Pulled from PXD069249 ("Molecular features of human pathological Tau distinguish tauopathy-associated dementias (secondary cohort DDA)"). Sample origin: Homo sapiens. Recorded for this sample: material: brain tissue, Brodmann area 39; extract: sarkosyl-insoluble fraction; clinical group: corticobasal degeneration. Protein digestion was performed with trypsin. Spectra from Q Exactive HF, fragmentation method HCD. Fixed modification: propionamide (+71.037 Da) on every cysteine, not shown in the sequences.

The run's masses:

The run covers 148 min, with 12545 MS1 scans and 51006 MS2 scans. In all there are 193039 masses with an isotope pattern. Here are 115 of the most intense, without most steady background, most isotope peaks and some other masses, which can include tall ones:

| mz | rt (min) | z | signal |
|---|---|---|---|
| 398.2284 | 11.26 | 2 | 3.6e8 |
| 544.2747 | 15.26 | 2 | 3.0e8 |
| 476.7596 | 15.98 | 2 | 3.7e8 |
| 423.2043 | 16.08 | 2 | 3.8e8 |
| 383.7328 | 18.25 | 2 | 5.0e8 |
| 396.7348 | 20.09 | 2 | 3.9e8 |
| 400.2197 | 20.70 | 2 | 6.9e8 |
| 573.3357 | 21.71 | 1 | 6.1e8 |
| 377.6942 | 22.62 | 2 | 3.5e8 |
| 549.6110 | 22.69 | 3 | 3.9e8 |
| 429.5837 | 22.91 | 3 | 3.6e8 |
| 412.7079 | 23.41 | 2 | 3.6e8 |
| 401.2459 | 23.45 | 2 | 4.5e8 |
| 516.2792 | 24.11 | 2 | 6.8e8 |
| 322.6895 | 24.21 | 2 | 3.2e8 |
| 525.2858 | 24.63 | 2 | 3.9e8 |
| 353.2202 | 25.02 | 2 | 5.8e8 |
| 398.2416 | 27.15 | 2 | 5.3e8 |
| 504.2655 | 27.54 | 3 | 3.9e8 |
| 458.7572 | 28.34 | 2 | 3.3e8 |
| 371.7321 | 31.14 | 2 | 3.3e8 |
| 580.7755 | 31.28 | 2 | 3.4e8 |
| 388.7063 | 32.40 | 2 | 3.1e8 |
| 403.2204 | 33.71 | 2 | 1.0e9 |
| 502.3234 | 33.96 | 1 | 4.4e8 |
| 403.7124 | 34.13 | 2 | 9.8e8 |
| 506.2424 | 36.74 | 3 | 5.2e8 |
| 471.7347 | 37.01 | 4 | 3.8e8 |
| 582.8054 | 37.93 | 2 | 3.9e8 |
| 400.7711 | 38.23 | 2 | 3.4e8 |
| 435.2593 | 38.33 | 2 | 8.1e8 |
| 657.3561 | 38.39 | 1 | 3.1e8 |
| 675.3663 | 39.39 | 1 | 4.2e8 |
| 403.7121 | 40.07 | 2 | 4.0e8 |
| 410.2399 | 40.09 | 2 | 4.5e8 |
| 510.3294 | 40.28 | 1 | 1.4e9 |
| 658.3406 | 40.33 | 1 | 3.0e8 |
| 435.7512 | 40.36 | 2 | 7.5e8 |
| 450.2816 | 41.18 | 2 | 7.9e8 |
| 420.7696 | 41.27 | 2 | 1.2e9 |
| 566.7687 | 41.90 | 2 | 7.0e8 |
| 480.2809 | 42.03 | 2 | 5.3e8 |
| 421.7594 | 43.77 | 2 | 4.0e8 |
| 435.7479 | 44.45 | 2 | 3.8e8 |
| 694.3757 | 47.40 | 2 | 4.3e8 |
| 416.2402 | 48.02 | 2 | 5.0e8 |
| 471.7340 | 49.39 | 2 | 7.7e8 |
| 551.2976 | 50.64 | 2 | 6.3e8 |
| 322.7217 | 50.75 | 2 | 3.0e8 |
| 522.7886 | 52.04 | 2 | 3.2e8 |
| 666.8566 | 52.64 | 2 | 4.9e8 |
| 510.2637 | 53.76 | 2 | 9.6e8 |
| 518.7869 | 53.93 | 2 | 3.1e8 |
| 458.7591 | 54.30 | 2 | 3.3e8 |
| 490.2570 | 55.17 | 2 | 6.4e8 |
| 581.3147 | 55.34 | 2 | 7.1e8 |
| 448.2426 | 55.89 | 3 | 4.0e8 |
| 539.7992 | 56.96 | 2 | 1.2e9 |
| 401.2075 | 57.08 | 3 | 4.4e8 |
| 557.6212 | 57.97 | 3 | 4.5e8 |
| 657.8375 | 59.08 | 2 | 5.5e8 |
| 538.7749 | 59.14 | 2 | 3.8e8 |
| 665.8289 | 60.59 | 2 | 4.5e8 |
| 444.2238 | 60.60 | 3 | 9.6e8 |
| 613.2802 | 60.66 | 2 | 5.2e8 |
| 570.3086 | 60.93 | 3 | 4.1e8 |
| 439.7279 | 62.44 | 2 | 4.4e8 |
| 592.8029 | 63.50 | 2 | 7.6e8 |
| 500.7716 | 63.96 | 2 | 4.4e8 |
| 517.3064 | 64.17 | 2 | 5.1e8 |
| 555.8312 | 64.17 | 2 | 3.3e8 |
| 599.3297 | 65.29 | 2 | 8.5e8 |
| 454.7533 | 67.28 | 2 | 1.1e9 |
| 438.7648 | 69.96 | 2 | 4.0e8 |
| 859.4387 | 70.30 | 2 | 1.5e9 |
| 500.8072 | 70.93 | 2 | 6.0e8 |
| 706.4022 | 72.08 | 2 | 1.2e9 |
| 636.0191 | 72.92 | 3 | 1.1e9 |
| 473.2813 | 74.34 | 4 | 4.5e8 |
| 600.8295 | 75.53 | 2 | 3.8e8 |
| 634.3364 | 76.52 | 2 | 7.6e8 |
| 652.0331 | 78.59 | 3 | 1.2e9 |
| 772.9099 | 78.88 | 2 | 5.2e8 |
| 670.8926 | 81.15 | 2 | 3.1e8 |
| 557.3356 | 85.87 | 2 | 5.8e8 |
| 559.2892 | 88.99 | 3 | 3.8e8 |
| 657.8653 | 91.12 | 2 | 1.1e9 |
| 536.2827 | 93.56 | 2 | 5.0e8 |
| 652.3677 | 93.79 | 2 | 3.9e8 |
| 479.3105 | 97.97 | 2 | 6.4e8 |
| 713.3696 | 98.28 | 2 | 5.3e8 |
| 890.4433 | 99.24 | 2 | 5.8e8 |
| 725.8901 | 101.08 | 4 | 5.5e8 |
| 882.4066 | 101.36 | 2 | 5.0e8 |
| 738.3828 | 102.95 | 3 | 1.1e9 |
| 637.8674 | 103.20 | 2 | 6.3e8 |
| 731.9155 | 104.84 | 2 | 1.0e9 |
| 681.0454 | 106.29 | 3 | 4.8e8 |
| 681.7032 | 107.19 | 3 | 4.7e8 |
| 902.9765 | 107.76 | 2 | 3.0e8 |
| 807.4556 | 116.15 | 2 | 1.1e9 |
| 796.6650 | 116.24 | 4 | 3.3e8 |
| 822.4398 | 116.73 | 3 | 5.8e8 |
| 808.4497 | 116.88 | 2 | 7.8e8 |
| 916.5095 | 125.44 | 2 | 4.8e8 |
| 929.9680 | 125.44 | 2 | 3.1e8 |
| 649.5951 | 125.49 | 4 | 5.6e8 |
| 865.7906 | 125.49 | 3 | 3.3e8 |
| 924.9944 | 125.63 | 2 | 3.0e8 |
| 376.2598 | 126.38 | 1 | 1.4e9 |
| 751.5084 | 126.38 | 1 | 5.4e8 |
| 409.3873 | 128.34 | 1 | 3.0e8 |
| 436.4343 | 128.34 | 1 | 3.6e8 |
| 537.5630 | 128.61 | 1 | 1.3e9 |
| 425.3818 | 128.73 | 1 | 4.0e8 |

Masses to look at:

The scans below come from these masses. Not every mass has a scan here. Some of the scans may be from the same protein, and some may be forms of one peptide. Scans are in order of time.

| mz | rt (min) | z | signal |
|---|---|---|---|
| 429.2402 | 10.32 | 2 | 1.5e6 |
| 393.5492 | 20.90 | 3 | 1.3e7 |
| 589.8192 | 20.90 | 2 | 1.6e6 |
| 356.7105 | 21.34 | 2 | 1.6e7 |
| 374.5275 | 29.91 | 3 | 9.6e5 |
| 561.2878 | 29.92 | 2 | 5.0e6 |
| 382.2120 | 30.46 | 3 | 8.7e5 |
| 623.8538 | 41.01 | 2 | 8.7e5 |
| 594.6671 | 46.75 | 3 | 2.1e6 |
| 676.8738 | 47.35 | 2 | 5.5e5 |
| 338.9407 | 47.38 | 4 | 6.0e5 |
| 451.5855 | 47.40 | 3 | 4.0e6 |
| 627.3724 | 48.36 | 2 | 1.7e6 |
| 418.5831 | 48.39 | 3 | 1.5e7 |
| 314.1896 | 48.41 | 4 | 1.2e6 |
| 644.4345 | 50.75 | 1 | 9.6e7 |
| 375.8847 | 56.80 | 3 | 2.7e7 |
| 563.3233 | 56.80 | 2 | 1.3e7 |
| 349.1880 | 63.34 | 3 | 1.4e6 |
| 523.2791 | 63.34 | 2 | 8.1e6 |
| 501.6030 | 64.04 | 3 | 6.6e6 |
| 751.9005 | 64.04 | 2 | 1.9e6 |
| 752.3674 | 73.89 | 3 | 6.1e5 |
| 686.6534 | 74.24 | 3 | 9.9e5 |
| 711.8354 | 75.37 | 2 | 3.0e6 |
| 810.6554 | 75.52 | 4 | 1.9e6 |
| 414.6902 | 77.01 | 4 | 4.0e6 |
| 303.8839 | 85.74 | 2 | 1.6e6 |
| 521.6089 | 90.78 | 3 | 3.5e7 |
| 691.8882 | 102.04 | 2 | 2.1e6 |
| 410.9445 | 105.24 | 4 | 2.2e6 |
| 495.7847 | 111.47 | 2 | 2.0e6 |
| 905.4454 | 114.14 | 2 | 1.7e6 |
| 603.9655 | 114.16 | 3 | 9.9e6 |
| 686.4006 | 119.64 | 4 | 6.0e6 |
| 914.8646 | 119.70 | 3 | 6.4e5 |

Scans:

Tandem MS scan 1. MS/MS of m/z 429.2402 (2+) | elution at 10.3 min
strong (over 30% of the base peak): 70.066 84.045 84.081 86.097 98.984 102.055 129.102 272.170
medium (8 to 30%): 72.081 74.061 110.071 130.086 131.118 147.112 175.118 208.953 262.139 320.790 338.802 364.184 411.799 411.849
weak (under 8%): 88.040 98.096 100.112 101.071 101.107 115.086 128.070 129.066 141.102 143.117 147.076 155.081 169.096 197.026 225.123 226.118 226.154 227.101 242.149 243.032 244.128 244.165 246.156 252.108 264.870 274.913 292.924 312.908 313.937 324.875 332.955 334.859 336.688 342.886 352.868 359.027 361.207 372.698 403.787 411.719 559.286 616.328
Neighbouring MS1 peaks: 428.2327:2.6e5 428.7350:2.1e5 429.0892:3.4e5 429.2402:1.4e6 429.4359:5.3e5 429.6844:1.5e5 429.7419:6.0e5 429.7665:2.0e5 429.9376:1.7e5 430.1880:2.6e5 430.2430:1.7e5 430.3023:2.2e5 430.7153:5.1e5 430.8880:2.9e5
First choice: no reliable match

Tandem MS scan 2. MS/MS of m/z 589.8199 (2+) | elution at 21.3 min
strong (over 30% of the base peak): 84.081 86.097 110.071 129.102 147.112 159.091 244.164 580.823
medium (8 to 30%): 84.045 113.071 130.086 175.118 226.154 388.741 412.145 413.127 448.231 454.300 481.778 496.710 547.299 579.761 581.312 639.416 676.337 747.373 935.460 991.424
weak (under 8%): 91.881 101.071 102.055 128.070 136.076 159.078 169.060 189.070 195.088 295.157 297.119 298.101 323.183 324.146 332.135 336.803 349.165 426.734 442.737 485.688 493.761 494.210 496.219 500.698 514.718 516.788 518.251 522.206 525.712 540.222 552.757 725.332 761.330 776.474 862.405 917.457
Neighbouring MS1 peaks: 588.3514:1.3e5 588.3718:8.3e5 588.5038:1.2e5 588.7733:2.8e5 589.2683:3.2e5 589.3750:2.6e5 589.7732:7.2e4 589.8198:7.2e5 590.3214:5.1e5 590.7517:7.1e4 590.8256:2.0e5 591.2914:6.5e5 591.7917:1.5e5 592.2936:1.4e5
First choice: ESWHGKPLPK 0.99
Protein: Transketolase (TKT, P29401)
Annotated peaks:
84.045 → immonium E-H2O
84.081 → immonium K-NH3
86.097 → immonium L/I
102.055 → a(1)+
110.071 → immonium H
129.102 → y(1)-H2O+
130.086 → y(1)-NH3+
147.112 → y(1)+
159.091 → immonium W
195.088 → int(HG)
226.154 → y(2)-H2O+
244.164 → y(2)+
323.183 → int(HGK)
324.146 → int(WH)
388.741 → y(7)++
454.300 → y(4)+
481.778 → y(8)++
516.788 → y(9)-NH3++
522.206 → b(4)-H2O+
540.222 → b(4)+
639.416 → y(6)+
725.332 → b(6)+
776.474 → y(7)+
917.457 → b(8)-H2O+
935.460 → b(8)+
Probably mixed in: QGEDAEVVCR, 2+, precursor 588.77. Ions: y(1)+ 175.118, y(2)+ 349.165, y(3)+ 448.231, y(4)+ 547.299, y(5)+ 676.337, y(6)+ 747.373, y(7)+ 862.405

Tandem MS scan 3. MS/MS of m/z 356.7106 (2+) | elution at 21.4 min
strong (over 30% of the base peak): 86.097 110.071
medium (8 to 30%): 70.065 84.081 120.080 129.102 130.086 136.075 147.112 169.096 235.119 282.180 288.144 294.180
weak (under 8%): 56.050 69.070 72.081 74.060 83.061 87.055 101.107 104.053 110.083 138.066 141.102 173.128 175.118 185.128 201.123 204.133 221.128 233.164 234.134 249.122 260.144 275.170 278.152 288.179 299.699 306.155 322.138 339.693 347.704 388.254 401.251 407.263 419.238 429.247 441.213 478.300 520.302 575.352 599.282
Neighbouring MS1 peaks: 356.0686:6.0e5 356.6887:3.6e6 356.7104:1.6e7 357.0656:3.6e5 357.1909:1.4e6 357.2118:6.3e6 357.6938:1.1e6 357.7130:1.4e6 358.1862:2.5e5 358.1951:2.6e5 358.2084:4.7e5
First choice: unassigned

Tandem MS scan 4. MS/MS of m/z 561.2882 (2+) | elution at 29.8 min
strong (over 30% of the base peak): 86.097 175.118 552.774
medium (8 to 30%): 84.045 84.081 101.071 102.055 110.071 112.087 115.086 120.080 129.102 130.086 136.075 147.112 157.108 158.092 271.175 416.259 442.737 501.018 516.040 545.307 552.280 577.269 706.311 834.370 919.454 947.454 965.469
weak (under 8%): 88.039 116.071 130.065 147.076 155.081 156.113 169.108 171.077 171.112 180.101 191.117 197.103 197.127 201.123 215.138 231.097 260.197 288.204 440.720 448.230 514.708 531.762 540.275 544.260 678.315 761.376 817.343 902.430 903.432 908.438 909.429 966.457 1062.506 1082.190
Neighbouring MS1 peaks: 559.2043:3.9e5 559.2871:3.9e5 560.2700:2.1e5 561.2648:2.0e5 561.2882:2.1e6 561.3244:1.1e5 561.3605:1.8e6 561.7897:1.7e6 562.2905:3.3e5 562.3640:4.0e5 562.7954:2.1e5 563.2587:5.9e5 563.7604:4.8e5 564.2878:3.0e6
First choice: RGFSEEQLR 0.99
Protein: Transgelin-3 (TAGLN3, Q9UI15)
Annotated peaks:
84.045 → immonium E-H2O
86.097 → immonium L/I
101.071 → immonium Q
102.055 → immonium E
112.087 → immonium R-NH3
120.080 → immonium F
157.108 → y(1)-H2O+
158.092 → y(1)-NH3+
175.118 → y(1)+
197.103 → b(2)-NH3+
271.175 → y(2)-NH3+
288.204 → y(2)+
416.259 → y(3)+
448.230 → b(4)+
545.307 → y(4)+
552.280 → prec-H2O++
552.774 → prec-NH3++
577.269 → b(5)+
678.315 → a(6)+
706.311 → b(6)+
761.376 → y(6)+
817.343 → b(7)-NH3+
834.370 → b(7)+
908.438 → y(7)+
919.454 → a(8)+
947.454 → b(8)+
965.469 → y(8)+

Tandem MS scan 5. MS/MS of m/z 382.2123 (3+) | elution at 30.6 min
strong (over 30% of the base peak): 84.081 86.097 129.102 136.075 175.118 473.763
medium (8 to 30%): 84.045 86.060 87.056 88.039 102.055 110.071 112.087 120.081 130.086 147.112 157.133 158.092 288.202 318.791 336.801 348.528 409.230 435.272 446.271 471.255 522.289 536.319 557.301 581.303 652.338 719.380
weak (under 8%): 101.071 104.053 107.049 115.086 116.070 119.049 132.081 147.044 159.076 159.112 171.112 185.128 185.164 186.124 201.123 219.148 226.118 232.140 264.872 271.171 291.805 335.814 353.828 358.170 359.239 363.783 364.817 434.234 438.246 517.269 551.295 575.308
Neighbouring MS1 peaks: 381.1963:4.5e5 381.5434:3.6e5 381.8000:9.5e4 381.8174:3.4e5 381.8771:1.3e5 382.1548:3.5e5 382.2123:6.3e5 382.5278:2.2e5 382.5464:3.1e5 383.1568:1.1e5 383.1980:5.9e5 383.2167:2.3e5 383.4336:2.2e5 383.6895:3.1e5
First choice: TPARPFGSVGR 0.99
Protein: Centrosomal protein of 170 kDa protein B (CEP170B, Q9Y4F5)
Annotated peaks:
112.087 → immonium R-NH3
120.081 → immonium F
158.092 → y(1)-NH3+
171.112 → a(2)+
175.118 → y(1)+
232.140 → y(2)+
348.528 → y(10)+++
438.246 → y(8)++
473.763 → y(9)++
522.289 → y(10)++
719.380 → y(7)+

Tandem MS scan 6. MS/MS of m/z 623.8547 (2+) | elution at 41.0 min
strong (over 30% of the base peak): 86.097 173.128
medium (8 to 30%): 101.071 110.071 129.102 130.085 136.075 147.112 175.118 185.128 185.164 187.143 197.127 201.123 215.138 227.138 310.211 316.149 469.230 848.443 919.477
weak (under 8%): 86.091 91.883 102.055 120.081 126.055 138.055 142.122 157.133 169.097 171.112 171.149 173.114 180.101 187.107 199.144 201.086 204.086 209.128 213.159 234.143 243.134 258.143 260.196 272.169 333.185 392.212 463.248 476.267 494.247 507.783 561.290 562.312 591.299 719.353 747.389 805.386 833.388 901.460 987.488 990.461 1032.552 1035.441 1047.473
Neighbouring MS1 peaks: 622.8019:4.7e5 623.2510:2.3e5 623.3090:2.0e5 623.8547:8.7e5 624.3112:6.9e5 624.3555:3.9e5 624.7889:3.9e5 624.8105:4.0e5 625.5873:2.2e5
First choice: ITIATGQVAGTSK 0.99
Protein: Echinoderm microtubule-associated protein-like 1 (EML1, O00423)
Annotated peaks:
86.097 → immonium L/I
101.071 → immonium Q
129.102 → y(1)-H2O+
130.085 → y(1)-NH3+
147.112 → y(1)+
157.133 → int(IA-CO)
171.112 → int(VA)
185.128 → int(IA)
187.143 → a(2)+
197.127 → b(2)-H2O+
215.138 → b(2)+
234.143 → y(2)+
310.211 → b(3)-H2O+
392.212 → y(4)+
463.248 → y(5)+
507.783 → y(11)-H2O++
562.312 → y(6)+
747.389 → y(8)+
848.443 → y(9)+
901.460 → y(10)-H2O+
919.477 → y(10)+
1032.552 → y(11)+
Probably mixed in: SLDVNQDSELK, 2+, precursor 624.31. Ions: b(2)+ 201.123, y(2)+ 260.196, b(3)+ 316.149, y(4)+ 476.267, y(5)+ 591.299, y(6)+ 719.353

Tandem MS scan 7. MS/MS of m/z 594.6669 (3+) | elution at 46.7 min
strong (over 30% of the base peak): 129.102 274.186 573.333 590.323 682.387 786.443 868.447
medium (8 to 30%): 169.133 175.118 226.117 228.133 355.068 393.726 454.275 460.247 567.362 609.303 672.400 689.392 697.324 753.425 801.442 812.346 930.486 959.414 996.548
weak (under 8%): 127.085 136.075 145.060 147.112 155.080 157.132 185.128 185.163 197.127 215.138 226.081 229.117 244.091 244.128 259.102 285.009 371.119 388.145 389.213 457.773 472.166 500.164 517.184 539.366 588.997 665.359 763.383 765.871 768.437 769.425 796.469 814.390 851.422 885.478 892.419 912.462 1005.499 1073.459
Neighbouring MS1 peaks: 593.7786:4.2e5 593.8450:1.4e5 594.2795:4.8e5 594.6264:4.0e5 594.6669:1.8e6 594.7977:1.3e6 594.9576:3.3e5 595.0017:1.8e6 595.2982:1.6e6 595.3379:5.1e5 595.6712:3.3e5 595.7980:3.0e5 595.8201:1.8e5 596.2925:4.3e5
First choice: RTPVIDADKPVSSQLR 0.99
Protein: Cytoplasmic dynein 1 heavy chain 1 (DYNC1H1, Q14204)
Annotated peaks:
169.133 → int(PV-CO)
175.118 → y(1)+
197.127 → int(PV)
229.117 → int(ID)
244.128 → int(DK)
393.726 → y(7)++
454.275 → b(4)+
457.773 → y(8)++
539.366 → a(5)+
567.362 → b(5)+
590.323 → y(5)+
665.359 → b(6)-NH3+
682.387 → b(6)+
689.392 → y(6)+
753.425 → b(7)+
768.437 → y(7)-H2O+
769.425 → y(7)-NH3+
786.443 → y(7)+
851.422 → b(8)-NH3+
868.447 → b(8)+
996.548 → b(9)+
Probably mixed in: SGNEEVLADVR, 2+, precursor 594.80. Ions: b(2)+ 145.060, b(3)+ 259.102, y(2)+ 274.186, b(4)+ 388.145, y(3)+ 389.213, y(4)+ 460.247, b(5)+ 517.184, y(5)+ 573.333, y(6)+ 672.400, y(7)+ 801.442, y(8)+ 930.486

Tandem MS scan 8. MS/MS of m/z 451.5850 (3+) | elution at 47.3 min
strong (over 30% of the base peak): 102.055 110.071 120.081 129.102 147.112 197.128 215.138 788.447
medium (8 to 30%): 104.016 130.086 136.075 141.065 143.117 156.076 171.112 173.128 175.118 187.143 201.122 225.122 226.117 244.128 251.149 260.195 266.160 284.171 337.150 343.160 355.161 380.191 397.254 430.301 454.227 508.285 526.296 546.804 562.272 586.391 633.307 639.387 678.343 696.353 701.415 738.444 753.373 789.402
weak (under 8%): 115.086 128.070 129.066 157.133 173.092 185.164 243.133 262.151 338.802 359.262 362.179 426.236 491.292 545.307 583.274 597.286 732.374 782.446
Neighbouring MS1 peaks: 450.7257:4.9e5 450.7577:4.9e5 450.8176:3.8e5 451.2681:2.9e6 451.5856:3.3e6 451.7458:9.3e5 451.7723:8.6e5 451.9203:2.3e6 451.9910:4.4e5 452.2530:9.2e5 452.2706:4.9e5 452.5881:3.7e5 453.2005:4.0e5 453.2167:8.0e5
First choice: ELEDKVIELHK 0.99
Protein: Band 4.1-like protein 3 (EPB41L3, Q9Y2J2)
Annotated peaks:
102.055 → a(1)+
110.071 → immonium H
129.102 → y(1)-H2O+
130.086 → y(1)-NH3+
147.112 → y(1)+
215.138 → a(2)+
225.122 → b(2)-H2O+
243.133 → b(2)+
266.160 → y(2)-H2O+
284.171 → y(2)+
362.179 → int(ELH-H2O)
380.191 → int(ELH)
397.254 → y(3)+
491.292 → y(8)++
508.285 → y(4)-H2O+
526.296 → y(4)+
546.804 → y(9)-H2O++
597.286 → b(5)-H2O+
696.353 → b(6)-H2O+
738.444 → y(6)+

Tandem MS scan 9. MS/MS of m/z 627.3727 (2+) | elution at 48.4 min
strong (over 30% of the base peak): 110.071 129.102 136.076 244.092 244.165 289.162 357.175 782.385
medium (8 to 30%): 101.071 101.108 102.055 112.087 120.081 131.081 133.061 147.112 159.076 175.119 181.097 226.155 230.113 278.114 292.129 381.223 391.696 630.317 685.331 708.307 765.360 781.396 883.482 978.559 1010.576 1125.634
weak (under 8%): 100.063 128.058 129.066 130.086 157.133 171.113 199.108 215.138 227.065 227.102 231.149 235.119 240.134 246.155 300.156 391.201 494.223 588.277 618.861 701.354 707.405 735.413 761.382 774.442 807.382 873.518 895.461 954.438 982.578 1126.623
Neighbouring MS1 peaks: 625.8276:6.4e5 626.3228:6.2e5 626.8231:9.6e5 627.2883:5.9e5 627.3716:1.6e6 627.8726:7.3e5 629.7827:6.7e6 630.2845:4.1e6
First choice: KFGTINIVHPK 0.99
Protein: Phosphoserine aminotransferase (PSAT1, Q9Y617)
Annotated peaks:
101.108 → a(1)+
110.071 → immonium H
120.081 → immonium F
129.102 → y(1)-H2O+
130.086 → y(1)-NH3+
147.112 → y(1)+
226.155 → y(2)-H2O+
244.165 → y(2)+
381.223 → y(3)+
618.861 → prec-NH3++
774.442 → b(7)+
873.518 → b(8)+
978.559 → y(9)+
982.578 → a(9)+
1010.576 → b(9)+
1125.634 → y(10)+

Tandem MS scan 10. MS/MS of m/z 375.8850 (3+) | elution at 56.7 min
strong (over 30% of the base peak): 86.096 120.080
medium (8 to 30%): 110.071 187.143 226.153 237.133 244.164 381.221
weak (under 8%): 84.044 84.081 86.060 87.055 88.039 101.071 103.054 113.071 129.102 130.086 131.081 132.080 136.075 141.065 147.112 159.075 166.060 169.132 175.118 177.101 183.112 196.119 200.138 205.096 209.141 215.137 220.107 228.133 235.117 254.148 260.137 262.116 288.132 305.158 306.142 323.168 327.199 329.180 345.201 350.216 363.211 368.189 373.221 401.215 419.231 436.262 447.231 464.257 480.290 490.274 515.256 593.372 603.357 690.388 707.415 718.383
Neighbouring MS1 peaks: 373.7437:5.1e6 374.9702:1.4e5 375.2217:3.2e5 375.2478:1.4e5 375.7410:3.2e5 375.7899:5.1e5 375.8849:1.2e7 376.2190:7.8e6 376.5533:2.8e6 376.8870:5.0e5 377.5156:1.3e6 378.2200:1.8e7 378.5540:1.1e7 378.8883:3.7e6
Relative to scan 9, this peptide measures about 128.10 Da lighter. The peaks in common include that scan's y(1)+, y(2)+ and y(3)+.
First choice: FGTINIVHPK 0.99
Protein: Phosphoserine aminotransferase (PSAT1, Q9Y617)
Annotated peaks:
84.081 → immonium K-NH3
86.096 → immonium L/I
87.055 → immonium N
110.071 → immonium H
120.080 → immonium F
129.102 → y(1)-H2O+
130.086 → y(1)-NH3+
131.081 → int(GT-CO)
141.065 → int(GT-H2O)
147.112 → y(1)+
159.075 → int(GT)
177.101 → a(2)+
187.143 → int(TI-CO)
200.138 → int(IN-CO)
205.096 → b(2)+
215.137 → int(TI)
226.153 → y(2)-H2O+
228.133 → int(IN)
235.117 → int(HP)
237.133 → int(VH)
244.164 → y(2)+
288.132 → b(3)-H2O+
306.142 → b(3)+
327.199 → int(NIV)
329.180 → int(TIN)
350.216 → int(IVH)
363.211 → y(3)-H2O+
381.221 → y(3)+
401.215 → b(4)-H2O+
464.257 → int(NIVH)
480.290 → y(4)+
490.274 → b(9)++
515.256 → b(5)-H2O+
593.372 → y(5)+
690.388 → y(6)-NH3+
707.415 → y(6)+

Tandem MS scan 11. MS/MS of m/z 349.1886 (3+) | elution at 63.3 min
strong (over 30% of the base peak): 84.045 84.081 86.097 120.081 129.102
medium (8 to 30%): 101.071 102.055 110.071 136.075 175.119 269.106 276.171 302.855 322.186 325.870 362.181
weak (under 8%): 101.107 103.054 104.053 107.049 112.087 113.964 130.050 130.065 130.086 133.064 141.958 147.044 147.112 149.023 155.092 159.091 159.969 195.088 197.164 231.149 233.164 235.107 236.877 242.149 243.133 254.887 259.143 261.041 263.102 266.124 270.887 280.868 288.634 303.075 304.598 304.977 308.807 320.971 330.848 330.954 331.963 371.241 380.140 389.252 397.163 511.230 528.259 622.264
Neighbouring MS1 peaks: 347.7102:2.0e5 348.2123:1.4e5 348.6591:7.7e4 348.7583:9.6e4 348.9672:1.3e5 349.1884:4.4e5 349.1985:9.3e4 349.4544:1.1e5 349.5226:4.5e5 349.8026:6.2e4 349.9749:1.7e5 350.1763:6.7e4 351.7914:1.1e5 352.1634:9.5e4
First choice: KFLEMHQL 0.90
Protein: Phosphoserine aminotransferase (PSAT1, Q9Y617)
Annotated peaks:
84.045 → immonium E-H2O
84.081 → immonium K-NH3
86.097 → immonium L/I
101.071 → immonium Q
101.107 → a(1)+
102.055 → immonium E
104.053 → immonium M
110.071 → immonium H
120.081 → immonium F
242.149 → y(2)-H2O+
243.133 → y(2)-NH3+
259.143 → b(2)-NH3+
276.171 → b(2)+
371.241 → b(3)-H2O+
389.252 → b(3)+
397.163 → int(MHQ)
511.230 → y(4)-NH3+
528.259 → y(4)+

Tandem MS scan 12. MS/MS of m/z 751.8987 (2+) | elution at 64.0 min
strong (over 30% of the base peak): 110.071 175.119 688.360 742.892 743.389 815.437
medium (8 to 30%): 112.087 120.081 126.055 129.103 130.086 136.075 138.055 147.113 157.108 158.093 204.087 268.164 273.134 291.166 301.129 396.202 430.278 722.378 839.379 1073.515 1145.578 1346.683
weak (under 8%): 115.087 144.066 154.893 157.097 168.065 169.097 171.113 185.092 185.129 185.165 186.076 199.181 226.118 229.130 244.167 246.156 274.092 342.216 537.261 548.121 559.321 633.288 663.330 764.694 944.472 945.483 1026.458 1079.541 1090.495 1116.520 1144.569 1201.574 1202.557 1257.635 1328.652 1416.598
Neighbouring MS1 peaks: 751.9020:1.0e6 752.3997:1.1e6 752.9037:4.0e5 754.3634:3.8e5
First choice: RPAVYIDEEALAR 0.99
Protein: Laforin (EPM2A, O95278)
Annotated peaks:
112.087 → immonium R-NH3
136.075 → immonium Y
157.108 → y(1)-H2O+
158.093 → y(1)-NH3+
169.097 → int(PA)
171.113 → int(AV)
175.119 → y(1)+
185.129 → int(AL)
229.130 → y(2)-NH3+
246.156 → y(2)+
268.164 → int(PAV)
342.216 → y(3)-NH3+
430.278 → y(4)+
537.261 → b(9)++
559.321 → y(5)+
688.360 → y(6)+
742.892 → prec-H2O++
743.389 → prec-NH3++
815.437 → b(7)+
944.472 → b(8)+
1073.515 → b(9)+
1079.541 → y(9)+
1144.569 → b(10)+
1145.578 → b(10)+ iso1
1257.635 → b(11)+
1346.683 → y(12)+

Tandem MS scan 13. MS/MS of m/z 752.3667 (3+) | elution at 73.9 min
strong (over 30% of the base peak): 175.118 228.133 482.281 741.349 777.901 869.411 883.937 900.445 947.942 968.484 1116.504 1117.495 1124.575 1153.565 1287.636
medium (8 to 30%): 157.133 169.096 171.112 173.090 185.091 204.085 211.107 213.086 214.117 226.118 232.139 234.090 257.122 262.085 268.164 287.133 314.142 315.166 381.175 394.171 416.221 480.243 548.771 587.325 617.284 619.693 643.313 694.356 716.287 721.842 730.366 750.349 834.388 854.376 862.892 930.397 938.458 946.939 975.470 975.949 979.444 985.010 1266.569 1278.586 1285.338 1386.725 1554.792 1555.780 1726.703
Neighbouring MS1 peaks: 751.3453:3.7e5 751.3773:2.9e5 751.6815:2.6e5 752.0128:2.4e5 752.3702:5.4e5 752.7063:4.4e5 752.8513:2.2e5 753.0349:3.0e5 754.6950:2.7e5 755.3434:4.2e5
First choice: VQSCPDPAVYGVVQSGDHIGR 0.99
Protein: (E3-independent) E2 ubiquitin-conjugating enzyme (UBE2O, Q9C0C9)
Annotated peaks:
169.096 → int(PA)
171.112 → int(AV)
175.118 → y(1)+
185.091 → int(PD-CO)
211.107 → b(2)-NH3+
213.086 → int(PD)
228.133 → b(2)+
232.139 → y(2)+
234.090 → int(SC-CO)
262.085 → int(SC)
268.164 → int(PAV)
315.166 → b(3)+
381.175 → int(PDPA)
480.243 → int(PDPAV)
482.281 → y(4)+
777.901 → y(15)++
869.411 → y(8)+
883.937 → y(17)++
946.939 → b(18)-H2O++
968.484 → y(9)+
1124.575 → y(11)+
1287.636 → y(12)+
1554.792 → y(15)+

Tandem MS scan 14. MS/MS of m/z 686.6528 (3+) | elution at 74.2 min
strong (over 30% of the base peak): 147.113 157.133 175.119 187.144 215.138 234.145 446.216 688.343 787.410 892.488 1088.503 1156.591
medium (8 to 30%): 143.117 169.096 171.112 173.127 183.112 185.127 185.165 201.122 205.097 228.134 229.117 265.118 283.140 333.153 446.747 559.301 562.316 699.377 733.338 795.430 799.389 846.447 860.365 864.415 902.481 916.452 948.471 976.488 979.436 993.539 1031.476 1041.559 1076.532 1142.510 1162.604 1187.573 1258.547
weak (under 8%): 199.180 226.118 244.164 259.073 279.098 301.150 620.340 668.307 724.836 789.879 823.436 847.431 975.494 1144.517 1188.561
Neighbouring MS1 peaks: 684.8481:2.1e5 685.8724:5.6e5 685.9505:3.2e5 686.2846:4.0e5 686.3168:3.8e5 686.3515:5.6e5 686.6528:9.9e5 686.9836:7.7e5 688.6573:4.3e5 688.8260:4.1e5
First choice: FGQM[Oxidation]LGSNMTEFHSQISK 0.98
Protein: Cytoplasmic dynein 1 heavy chain 1 (DYNC1H1, Q14204)
Annotated peaks:
147.113 → y(1)+
205.097 → b(2)+
234.145 → y(2)+
333.153 → b(3)+
562.316 → y(5)+
699.377 → y(6)+
724.836 → y(13)-NH3++
733.338 → y(13)++
789.879 → y(14)++
846.447 → y(7)+
975.494 → y(8)+
1076.532 → y(9)+
Probably mixed in: ALVGDEVELPCR, 2+, precursor 686.35. Ions: y(1)+ 175.119, b(2)+ 185.127, y(3)+ 446.216, y(4)+ 559.301, y(5)+ 688.343, y(6)+ 787.410, y(7)+ 916.452, y(8)+ 1031.476, y(9)+ 1088.503, y(10)+ 1187.573

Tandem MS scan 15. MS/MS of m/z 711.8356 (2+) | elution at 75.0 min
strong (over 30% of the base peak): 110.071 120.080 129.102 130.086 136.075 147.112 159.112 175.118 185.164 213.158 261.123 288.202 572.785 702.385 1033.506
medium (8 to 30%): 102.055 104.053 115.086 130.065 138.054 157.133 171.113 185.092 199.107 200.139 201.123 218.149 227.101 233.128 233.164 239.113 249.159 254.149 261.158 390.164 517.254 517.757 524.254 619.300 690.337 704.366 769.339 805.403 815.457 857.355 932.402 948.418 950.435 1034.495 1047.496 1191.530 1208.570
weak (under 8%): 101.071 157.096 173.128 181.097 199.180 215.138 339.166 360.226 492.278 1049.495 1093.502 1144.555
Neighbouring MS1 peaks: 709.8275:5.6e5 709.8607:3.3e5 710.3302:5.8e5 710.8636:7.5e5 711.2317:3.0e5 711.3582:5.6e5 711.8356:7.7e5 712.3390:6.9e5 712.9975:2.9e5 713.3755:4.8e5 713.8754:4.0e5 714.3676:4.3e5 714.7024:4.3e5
First choice: YPEPMTPDTMIK 0.99
Protein: Laforin (EPM2A, O95278)
Annotated peaks:
102.055 → immonium E
104.053 → immonium M
129.102 → y(1)-H2O+
130.086 → y(1)-NH3+
136.075 → immonium Y
147.112 → y(1)+
233.128 → a(2)+
261.123 → b(2)+
390.164 → b(3)+
492.278 → y(4)+
517.254 → y(9)++
704.366 → y(6)+
805.403 → y(7)+
1033.506 → y(9)+
1144.555 → y(10)-H2O+

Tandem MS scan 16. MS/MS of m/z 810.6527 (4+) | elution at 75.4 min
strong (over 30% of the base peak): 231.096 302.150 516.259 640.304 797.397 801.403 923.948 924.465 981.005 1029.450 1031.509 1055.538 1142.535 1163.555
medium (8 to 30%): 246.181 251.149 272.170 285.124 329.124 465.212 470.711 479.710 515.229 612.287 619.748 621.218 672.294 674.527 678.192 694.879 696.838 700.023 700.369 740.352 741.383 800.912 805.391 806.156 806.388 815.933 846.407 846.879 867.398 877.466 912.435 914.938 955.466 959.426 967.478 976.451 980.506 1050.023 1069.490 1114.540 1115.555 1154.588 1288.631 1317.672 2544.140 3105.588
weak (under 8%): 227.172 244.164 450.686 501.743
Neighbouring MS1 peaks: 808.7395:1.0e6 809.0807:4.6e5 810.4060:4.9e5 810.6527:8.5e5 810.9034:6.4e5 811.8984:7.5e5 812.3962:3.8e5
First choice: ERQEEQSAAIHISETLEQKPHFESSTVK selected as M+1 0.90
Protein: Band 4.1-like protein 3 (EPB41L3, Q9Y2J2)
Annotated peaks:
231.096 → int(ET)
246.181 → y(2)+
251.149 → int(IH)
470.711 → b(8)-H2O++
479.710 → b(8)++
515.229 → b(9)++
516.259 → y(9)++
640.304 → b(11)++
672.294 → b(5)+
696.838 → b(12)++
740.352 → b(13)++
797.397 → y(7)+
806.156 → prec-NH3++++
815.933 → y(14)++
846.407 → b(15)-H2O++
846.879 → b(15)-NH3++
914.938 → y(16)-H2O++
923.948 → y(16)++
967.478 → b(17)-H2O++
976.451 → b(17)++
980.506 → y(17)++
981.005 → y(17)++ iso1
1029.450 → b(9)+
1031.509 → y(9)+
1114.540 → a(10)+
1142.535 → b(10)+

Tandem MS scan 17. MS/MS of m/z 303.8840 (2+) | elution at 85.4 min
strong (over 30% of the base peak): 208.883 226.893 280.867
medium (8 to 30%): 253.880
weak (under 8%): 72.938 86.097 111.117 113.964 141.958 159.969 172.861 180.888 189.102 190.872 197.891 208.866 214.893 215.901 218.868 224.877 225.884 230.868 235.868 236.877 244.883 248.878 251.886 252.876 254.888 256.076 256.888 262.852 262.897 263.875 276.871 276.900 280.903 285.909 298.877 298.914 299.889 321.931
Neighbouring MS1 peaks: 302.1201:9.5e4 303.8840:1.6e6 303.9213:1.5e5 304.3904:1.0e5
First choice: unassigned

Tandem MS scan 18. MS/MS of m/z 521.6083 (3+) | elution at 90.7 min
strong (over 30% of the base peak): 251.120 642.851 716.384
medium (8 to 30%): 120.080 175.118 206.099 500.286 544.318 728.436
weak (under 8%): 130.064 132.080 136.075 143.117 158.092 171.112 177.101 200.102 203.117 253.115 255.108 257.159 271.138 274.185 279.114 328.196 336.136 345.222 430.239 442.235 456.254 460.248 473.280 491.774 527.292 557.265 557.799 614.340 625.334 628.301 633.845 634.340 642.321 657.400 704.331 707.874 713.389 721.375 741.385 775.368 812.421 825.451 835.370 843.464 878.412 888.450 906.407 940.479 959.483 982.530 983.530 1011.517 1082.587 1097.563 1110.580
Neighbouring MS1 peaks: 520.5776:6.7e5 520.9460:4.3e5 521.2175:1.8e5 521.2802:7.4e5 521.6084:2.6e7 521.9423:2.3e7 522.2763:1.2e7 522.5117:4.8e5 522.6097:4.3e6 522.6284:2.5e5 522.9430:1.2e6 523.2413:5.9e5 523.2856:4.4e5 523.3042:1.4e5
First choice: MFGIDRDAIAQAVR 0.99
Protein: Transketolase (TKT, P29401)
Annotated peaks:
120.080 → immonium F
143.117 → int(GI-CO)
158.092 → y(1)-NH3+
171.112 → int(GI)
175.118 → y(1)+
200.102 → int(AQ)
251.120 → a(2)+
257.159 → y(2)-NH3+
271.138 → int(AQA)
274.185 → y(2)+
279.114 → b(2)+
328.196 → y(3)-NH3+
336.136 → b(3)+
345.222 → y(3)+
442.235 → int(GIDR)
456.254 → y(4)-NH3+
473.280 → y(4)+
491.774 → y(9)-NH3++
500.286 → y(9)++
527.292 → y(5)-NH3+
544.318 → y(5)+
557.799 → y(10)++
614.340 → y(11)++
633.845 → y(12)-H2O++
634.340 → y(12)-NH3++
642.851 → y(12)++
657.400 → y(6)+
707.874 → y(13)-NH3++
716.384 → y(13)++
728.436 → y(7)+
825.451 → y(8)-H2O+
835.370 → b(7)+
843.464 → y(8)+
878.412 → a(8)+
906.407 → b(8)+
982.530 → y(9)-NH3+
1097.563 → y(10)-NH3+

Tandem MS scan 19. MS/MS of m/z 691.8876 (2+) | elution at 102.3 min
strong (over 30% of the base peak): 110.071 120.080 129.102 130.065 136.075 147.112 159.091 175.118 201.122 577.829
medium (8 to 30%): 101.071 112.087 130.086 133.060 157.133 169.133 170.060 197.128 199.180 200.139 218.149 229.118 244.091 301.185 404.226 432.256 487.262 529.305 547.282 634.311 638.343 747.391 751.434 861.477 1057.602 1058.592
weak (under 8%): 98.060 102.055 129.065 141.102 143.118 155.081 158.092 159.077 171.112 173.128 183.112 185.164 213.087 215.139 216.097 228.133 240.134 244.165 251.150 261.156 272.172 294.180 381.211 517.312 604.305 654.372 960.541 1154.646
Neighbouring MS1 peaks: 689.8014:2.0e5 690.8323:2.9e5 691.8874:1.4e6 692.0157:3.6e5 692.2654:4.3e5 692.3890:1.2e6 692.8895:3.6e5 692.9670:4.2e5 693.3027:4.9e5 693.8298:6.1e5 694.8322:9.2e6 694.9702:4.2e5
First choice: DLPPVSGSIIWAK 0.99
Protein: Cytoplasmic dynein 1 heavy chain 1 (DYNC1H1, Q14204)
Annotated peaks:
129.102 → y(1)-H2O+
130.086 → y(1)-NH3+
147.112 → y(1)+
159.091 → immonium W
200.139 → y(2)-H2O+
201.122 → a(2)+
218.149 → y(2)+
229.118 → b(2)+
294.180 → int(PPV)
381.211 → int(PPVS)
404.226 → y(3)+
517.312 → y(4)+
529.305 → y(10)++
577.829 → y(11)++
861.477 → y(8)+
960.541 → y(9)+
1057.602 → y(10)+
1154.646 → y(11)+

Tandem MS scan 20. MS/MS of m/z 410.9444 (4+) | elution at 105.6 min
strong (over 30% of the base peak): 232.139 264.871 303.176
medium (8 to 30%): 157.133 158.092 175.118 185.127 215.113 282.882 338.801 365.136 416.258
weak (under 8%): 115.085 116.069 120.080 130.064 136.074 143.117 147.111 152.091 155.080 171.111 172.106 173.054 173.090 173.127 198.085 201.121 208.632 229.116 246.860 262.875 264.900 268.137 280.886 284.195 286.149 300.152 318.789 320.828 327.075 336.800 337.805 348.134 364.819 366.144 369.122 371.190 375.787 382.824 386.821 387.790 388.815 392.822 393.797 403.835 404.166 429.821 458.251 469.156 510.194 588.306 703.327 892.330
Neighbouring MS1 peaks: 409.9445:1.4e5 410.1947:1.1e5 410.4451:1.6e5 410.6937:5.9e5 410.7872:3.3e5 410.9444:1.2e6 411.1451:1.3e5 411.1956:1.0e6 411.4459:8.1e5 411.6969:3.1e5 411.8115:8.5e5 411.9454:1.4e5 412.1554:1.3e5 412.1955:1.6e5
First choice: not identified

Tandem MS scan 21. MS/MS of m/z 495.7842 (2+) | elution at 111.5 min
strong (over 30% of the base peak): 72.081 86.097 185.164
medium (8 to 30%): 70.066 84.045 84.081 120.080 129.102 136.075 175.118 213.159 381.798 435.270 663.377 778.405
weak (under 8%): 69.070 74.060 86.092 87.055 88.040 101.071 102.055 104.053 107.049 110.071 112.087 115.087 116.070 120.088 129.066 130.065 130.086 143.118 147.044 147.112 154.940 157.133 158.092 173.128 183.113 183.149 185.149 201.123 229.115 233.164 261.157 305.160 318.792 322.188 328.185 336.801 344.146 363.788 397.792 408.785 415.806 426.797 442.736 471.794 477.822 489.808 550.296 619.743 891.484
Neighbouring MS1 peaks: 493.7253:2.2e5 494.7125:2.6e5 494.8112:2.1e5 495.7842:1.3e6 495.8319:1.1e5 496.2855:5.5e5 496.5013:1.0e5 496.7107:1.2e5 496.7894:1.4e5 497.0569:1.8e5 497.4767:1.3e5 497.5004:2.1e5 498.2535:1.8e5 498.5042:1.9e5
First choice: VLDLDLFR 0.99
Protein: Serine--tRNA ligase, cytoplasmic (SARS1, P49591)
Annotated peaks:
72.081 → immonium V
86.097 → immonium L/I
88.040 → immonium D
112.087 → immonium R-NH3
120.080 → immonium F
158.092 → y(1)-NH3+
175.118 → y(1)+
185.164 → a(2)+
201.123 → int(LD-CO)
213.159 → b(2)+
229.115 → int(LD)
233.164 → int(LF-CO)
261.157 → int(LF)
305.160 → y(2)-NH3+
322.188 → y(2)+
328.185 → b(3)+
344.146 → int(DLD)
435.270 → y(3)+
550.296 → y(4)+
663.377 → y(5)+
778.405 → y(6)+
891.484 → y(7)+

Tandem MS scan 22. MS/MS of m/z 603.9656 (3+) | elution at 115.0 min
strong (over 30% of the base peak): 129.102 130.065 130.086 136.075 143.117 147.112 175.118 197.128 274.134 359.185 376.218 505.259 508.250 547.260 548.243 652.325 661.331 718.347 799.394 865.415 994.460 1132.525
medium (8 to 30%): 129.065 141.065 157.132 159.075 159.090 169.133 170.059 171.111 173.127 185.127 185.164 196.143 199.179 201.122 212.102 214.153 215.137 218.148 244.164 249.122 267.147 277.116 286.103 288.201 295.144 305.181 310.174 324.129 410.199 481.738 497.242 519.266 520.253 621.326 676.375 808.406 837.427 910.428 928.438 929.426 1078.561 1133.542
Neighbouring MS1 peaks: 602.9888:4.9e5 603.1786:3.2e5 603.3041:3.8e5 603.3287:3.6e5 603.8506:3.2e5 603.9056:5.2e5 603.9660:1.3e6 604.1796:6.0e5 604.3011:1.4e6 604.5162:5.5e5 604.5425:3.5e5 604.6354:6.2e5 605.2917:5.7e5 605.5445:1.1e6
First choice: QLADHLGFEFFEASAK 0.99
Protein: Ras-related protein Rab-3A (RAB3A, P20336)
Annotated peaks:
129.102 → y(1)-H2O+
130.086 → y(1)-NH3+
141.065 → int(AS-H2O)
143.117 → int(LG-CO)
147.112 → y(1)+
157.132 → int(LA-CO)
159.075 → int(AS)
171.111 → int(LG)
185.127 → int(LA)
201.122 → y(2)-NH3+
214.153 → a(2)+
218.148 → y(2)+
249.122 → int(FE-CO)
267.147 → int(FF-CO)
274.134 → b(5)-H2O++
277.116 → int(FE)
295.144 → int(FF)
305.181 → y(3)+
324.129 → int(ADH)
359.185 → b(7)-H2O++
376.218 → y(4)+
410.199 → b(4)-H2O+
497.242 → b(9)-H2O++
505.259 → y(5)+
547.260 → b(5)-H2O+
548.243 → b(5)-NH3+
652.325 → y(6)+
661.331 → b(6)-NH3+
718.347 → b(7)-NH3+
799.394 → y(7)+
865.415 → b(8)-NH3+
910.428 → y(8)-H2O+
928.438 → y(8)+
994.460 → b(9)-NH3+
1132.525 → y(10)+

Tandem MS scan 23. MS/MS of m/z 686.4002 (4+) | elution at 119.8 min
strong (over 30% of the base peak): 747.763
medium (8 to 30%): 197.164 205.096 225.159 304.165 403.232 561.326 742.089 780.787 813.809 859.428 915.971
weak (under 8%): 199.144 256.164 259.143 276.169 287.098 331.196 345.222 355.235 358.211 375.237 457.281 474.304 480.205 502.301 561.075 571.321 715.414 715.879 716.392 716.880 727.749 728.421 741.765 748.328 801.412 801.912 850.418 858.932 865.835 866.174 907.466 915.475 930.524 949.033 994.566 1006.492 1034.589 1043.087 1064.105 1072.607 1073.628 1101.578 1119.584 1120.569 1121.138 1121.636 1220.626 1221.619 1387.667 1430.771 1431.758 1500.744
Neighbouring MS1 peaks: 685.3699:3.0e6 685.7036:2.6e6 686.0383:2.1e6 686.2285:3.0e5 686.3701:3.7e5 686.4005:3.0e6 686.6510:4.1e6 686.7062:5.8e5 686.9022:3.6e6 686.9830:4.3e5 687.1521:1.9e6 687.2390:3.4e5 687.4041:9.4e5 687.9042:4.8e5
First choice: FGVVVPPAVAGARPELLVVGSRPELGR 0.90
Protein: Laforin (EPM2A, O95278)
Annotated peaks:
199.144 → int(VV)
205.096 → b(2)+
256.164 → int(GVV)
276.169 → a(3)+
304.165 → b(3)+
345.222 → y(3)+
355.235 → int(GVVV)
375.237 → a(4)+
403.232 → b(4)+
474.304 → a(5)+
502.301 → b(5)+
571.321 → y(5)+
715.414 → y(21)+++
747.763 → y(22)+++
780.787 → y(23)+++
813.809 → y(24)+++
865.835 → y(26)+++
866.174 → y(26)+++ iso1
930.524 → y(18)-NH3++
994.566 → b(11)+
1064.105 → y(21)-NH3++
1072.607 → y(21)++
1121.138 → y(22)++
1121.636 → y(22)++ iso1
1430.771 → b(15)-NH3+

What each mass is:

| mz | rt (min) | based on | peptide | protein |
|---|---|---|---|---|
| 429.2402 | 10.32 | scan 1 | not assigned | - |
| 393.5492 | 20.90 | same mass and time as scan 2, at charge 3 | ESWHGKPLPK | TKT |
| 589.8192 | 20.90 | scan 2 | ESWHGKPLPK | TKT |
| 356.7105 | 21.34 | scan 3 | not assigned | - |
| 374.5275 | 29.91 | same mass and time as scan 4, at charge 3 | RGFSEEQLR | TAGLN3 |
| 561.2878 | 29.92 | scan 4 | RGFSEEQLR | TAGLN3 |
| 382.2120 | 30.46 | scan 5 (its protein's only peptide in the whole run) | TPARPFGSVGR | CEP170B (rests on one peptide) |
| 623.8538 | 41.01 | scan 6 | ITIATGQVAGTSK | EML1 |
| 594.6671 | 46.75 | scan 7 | RTPVIDADKPVSSQLR | DYNC1H1 |
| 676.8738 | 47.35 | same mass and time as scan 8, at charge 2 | ELEDKVIELHK | EPB41L3 |
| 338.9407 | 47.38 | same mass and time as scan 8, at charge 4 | ELEDKVIELHK | EPB41L3 |
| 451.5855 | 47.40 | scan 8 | ELEDKVIELHK | EPB41L3 |
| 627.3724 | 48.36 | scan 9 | KFGTINIVHPK | PSAT1 |
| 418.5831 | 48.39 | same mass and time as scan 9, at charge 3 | KFGTINIVHPK | PSAT1 |
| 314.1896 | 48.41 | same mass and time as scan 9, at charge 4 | KFGTINIVHPK | PSAT1 |
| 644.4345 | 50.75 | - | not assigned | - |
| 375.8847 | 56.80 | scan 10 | FGTINIVHPK | PSAT1 |
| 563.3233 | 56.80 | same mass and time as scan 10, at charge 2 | FGTINIVHPK | PSAT1 |
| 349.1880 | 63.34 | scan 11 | KFLEMHQL | PSAT1 |
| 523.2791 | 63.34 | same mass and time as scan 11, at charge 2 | KFLEMHQL | PSAT1 |
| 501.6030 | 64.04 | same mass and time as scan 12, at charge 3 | RPAVYIDEEALAR | EPM2A |
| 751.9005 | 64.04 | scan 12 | RPAVYIDEEALAR | EPM2A |
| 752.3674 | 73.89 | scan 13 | VQSCPDPAVYGVVQSGDHIGR | UBE2O |
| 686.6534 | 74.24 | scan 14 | FGQM[Oxidation]LGSNMTEFHSQISK | DYNC1H1 |
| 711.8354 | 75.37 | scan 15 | YPEPMTPDTMIK | EPM2A |
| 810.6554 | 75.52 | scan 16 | ERQEEQSAAIHISETLEQKPHFESSTVK selected as M+1 | EPB41L3 |
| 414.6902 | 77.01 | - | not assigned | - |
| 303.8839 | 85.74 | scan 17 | not assigned | - |
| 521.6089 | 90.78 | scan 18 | MFGIDRDAIAQAVR | TKT |
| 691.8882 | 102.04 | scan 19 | DLPPVSGSIIWAK | DYNC1H1 |
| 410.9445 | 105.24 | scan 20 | not assigned | - |
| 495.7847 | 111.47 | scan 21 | VLDLDLFR | SARS1 |
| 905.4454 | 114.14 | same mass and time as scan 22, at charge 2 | QLADHLGFEFFEASAK | RAB3A |
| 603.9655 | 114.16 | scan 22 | QLADHLGFEFFEASAK | RAB3A |
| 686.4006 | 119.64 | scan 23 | FGVVVPPAVAGARPELLVVGSRPELGR | EPM2A |
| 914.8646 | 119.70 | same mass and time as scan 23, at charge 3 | FGVVVPPAVAGARPELLVVGSRPELGR | EPM2A |

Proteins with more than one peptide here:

- Scans 2 and 18: 2 peptides of Transketolase (TKT, P29401). These scans cover residues 255-264 and 604-617 of its 623 residues.
- Scans 7, 14 and 19: 3 peptides of Cytoplasmic dynein 1 heavy chain 1 (DYNC1H1, Q14204). These scans cover residues 121-136, 640-652 and 1131-1148 of its 4646 residues.
- Scans 8 and 16: 2 peptides of Band 4.1-like protein 3 (EPB41L3, Q9Y2J2). These scans cover residues 262-272 and 925-952 of its 1087 residues.
- Scans 9, 10 and 11: 3 peptides of Phosphoserine aminotransferase (PSAT1, Q9Y617). These scans cover residues 117-127 and 363-370 of its 370 residues.
- Scans 12, 15 and 23: 3 peptides of Laforin (EPM2A, O95278). These scans cover residues 5-31, 208-219 and 300-312 of its 331 residues.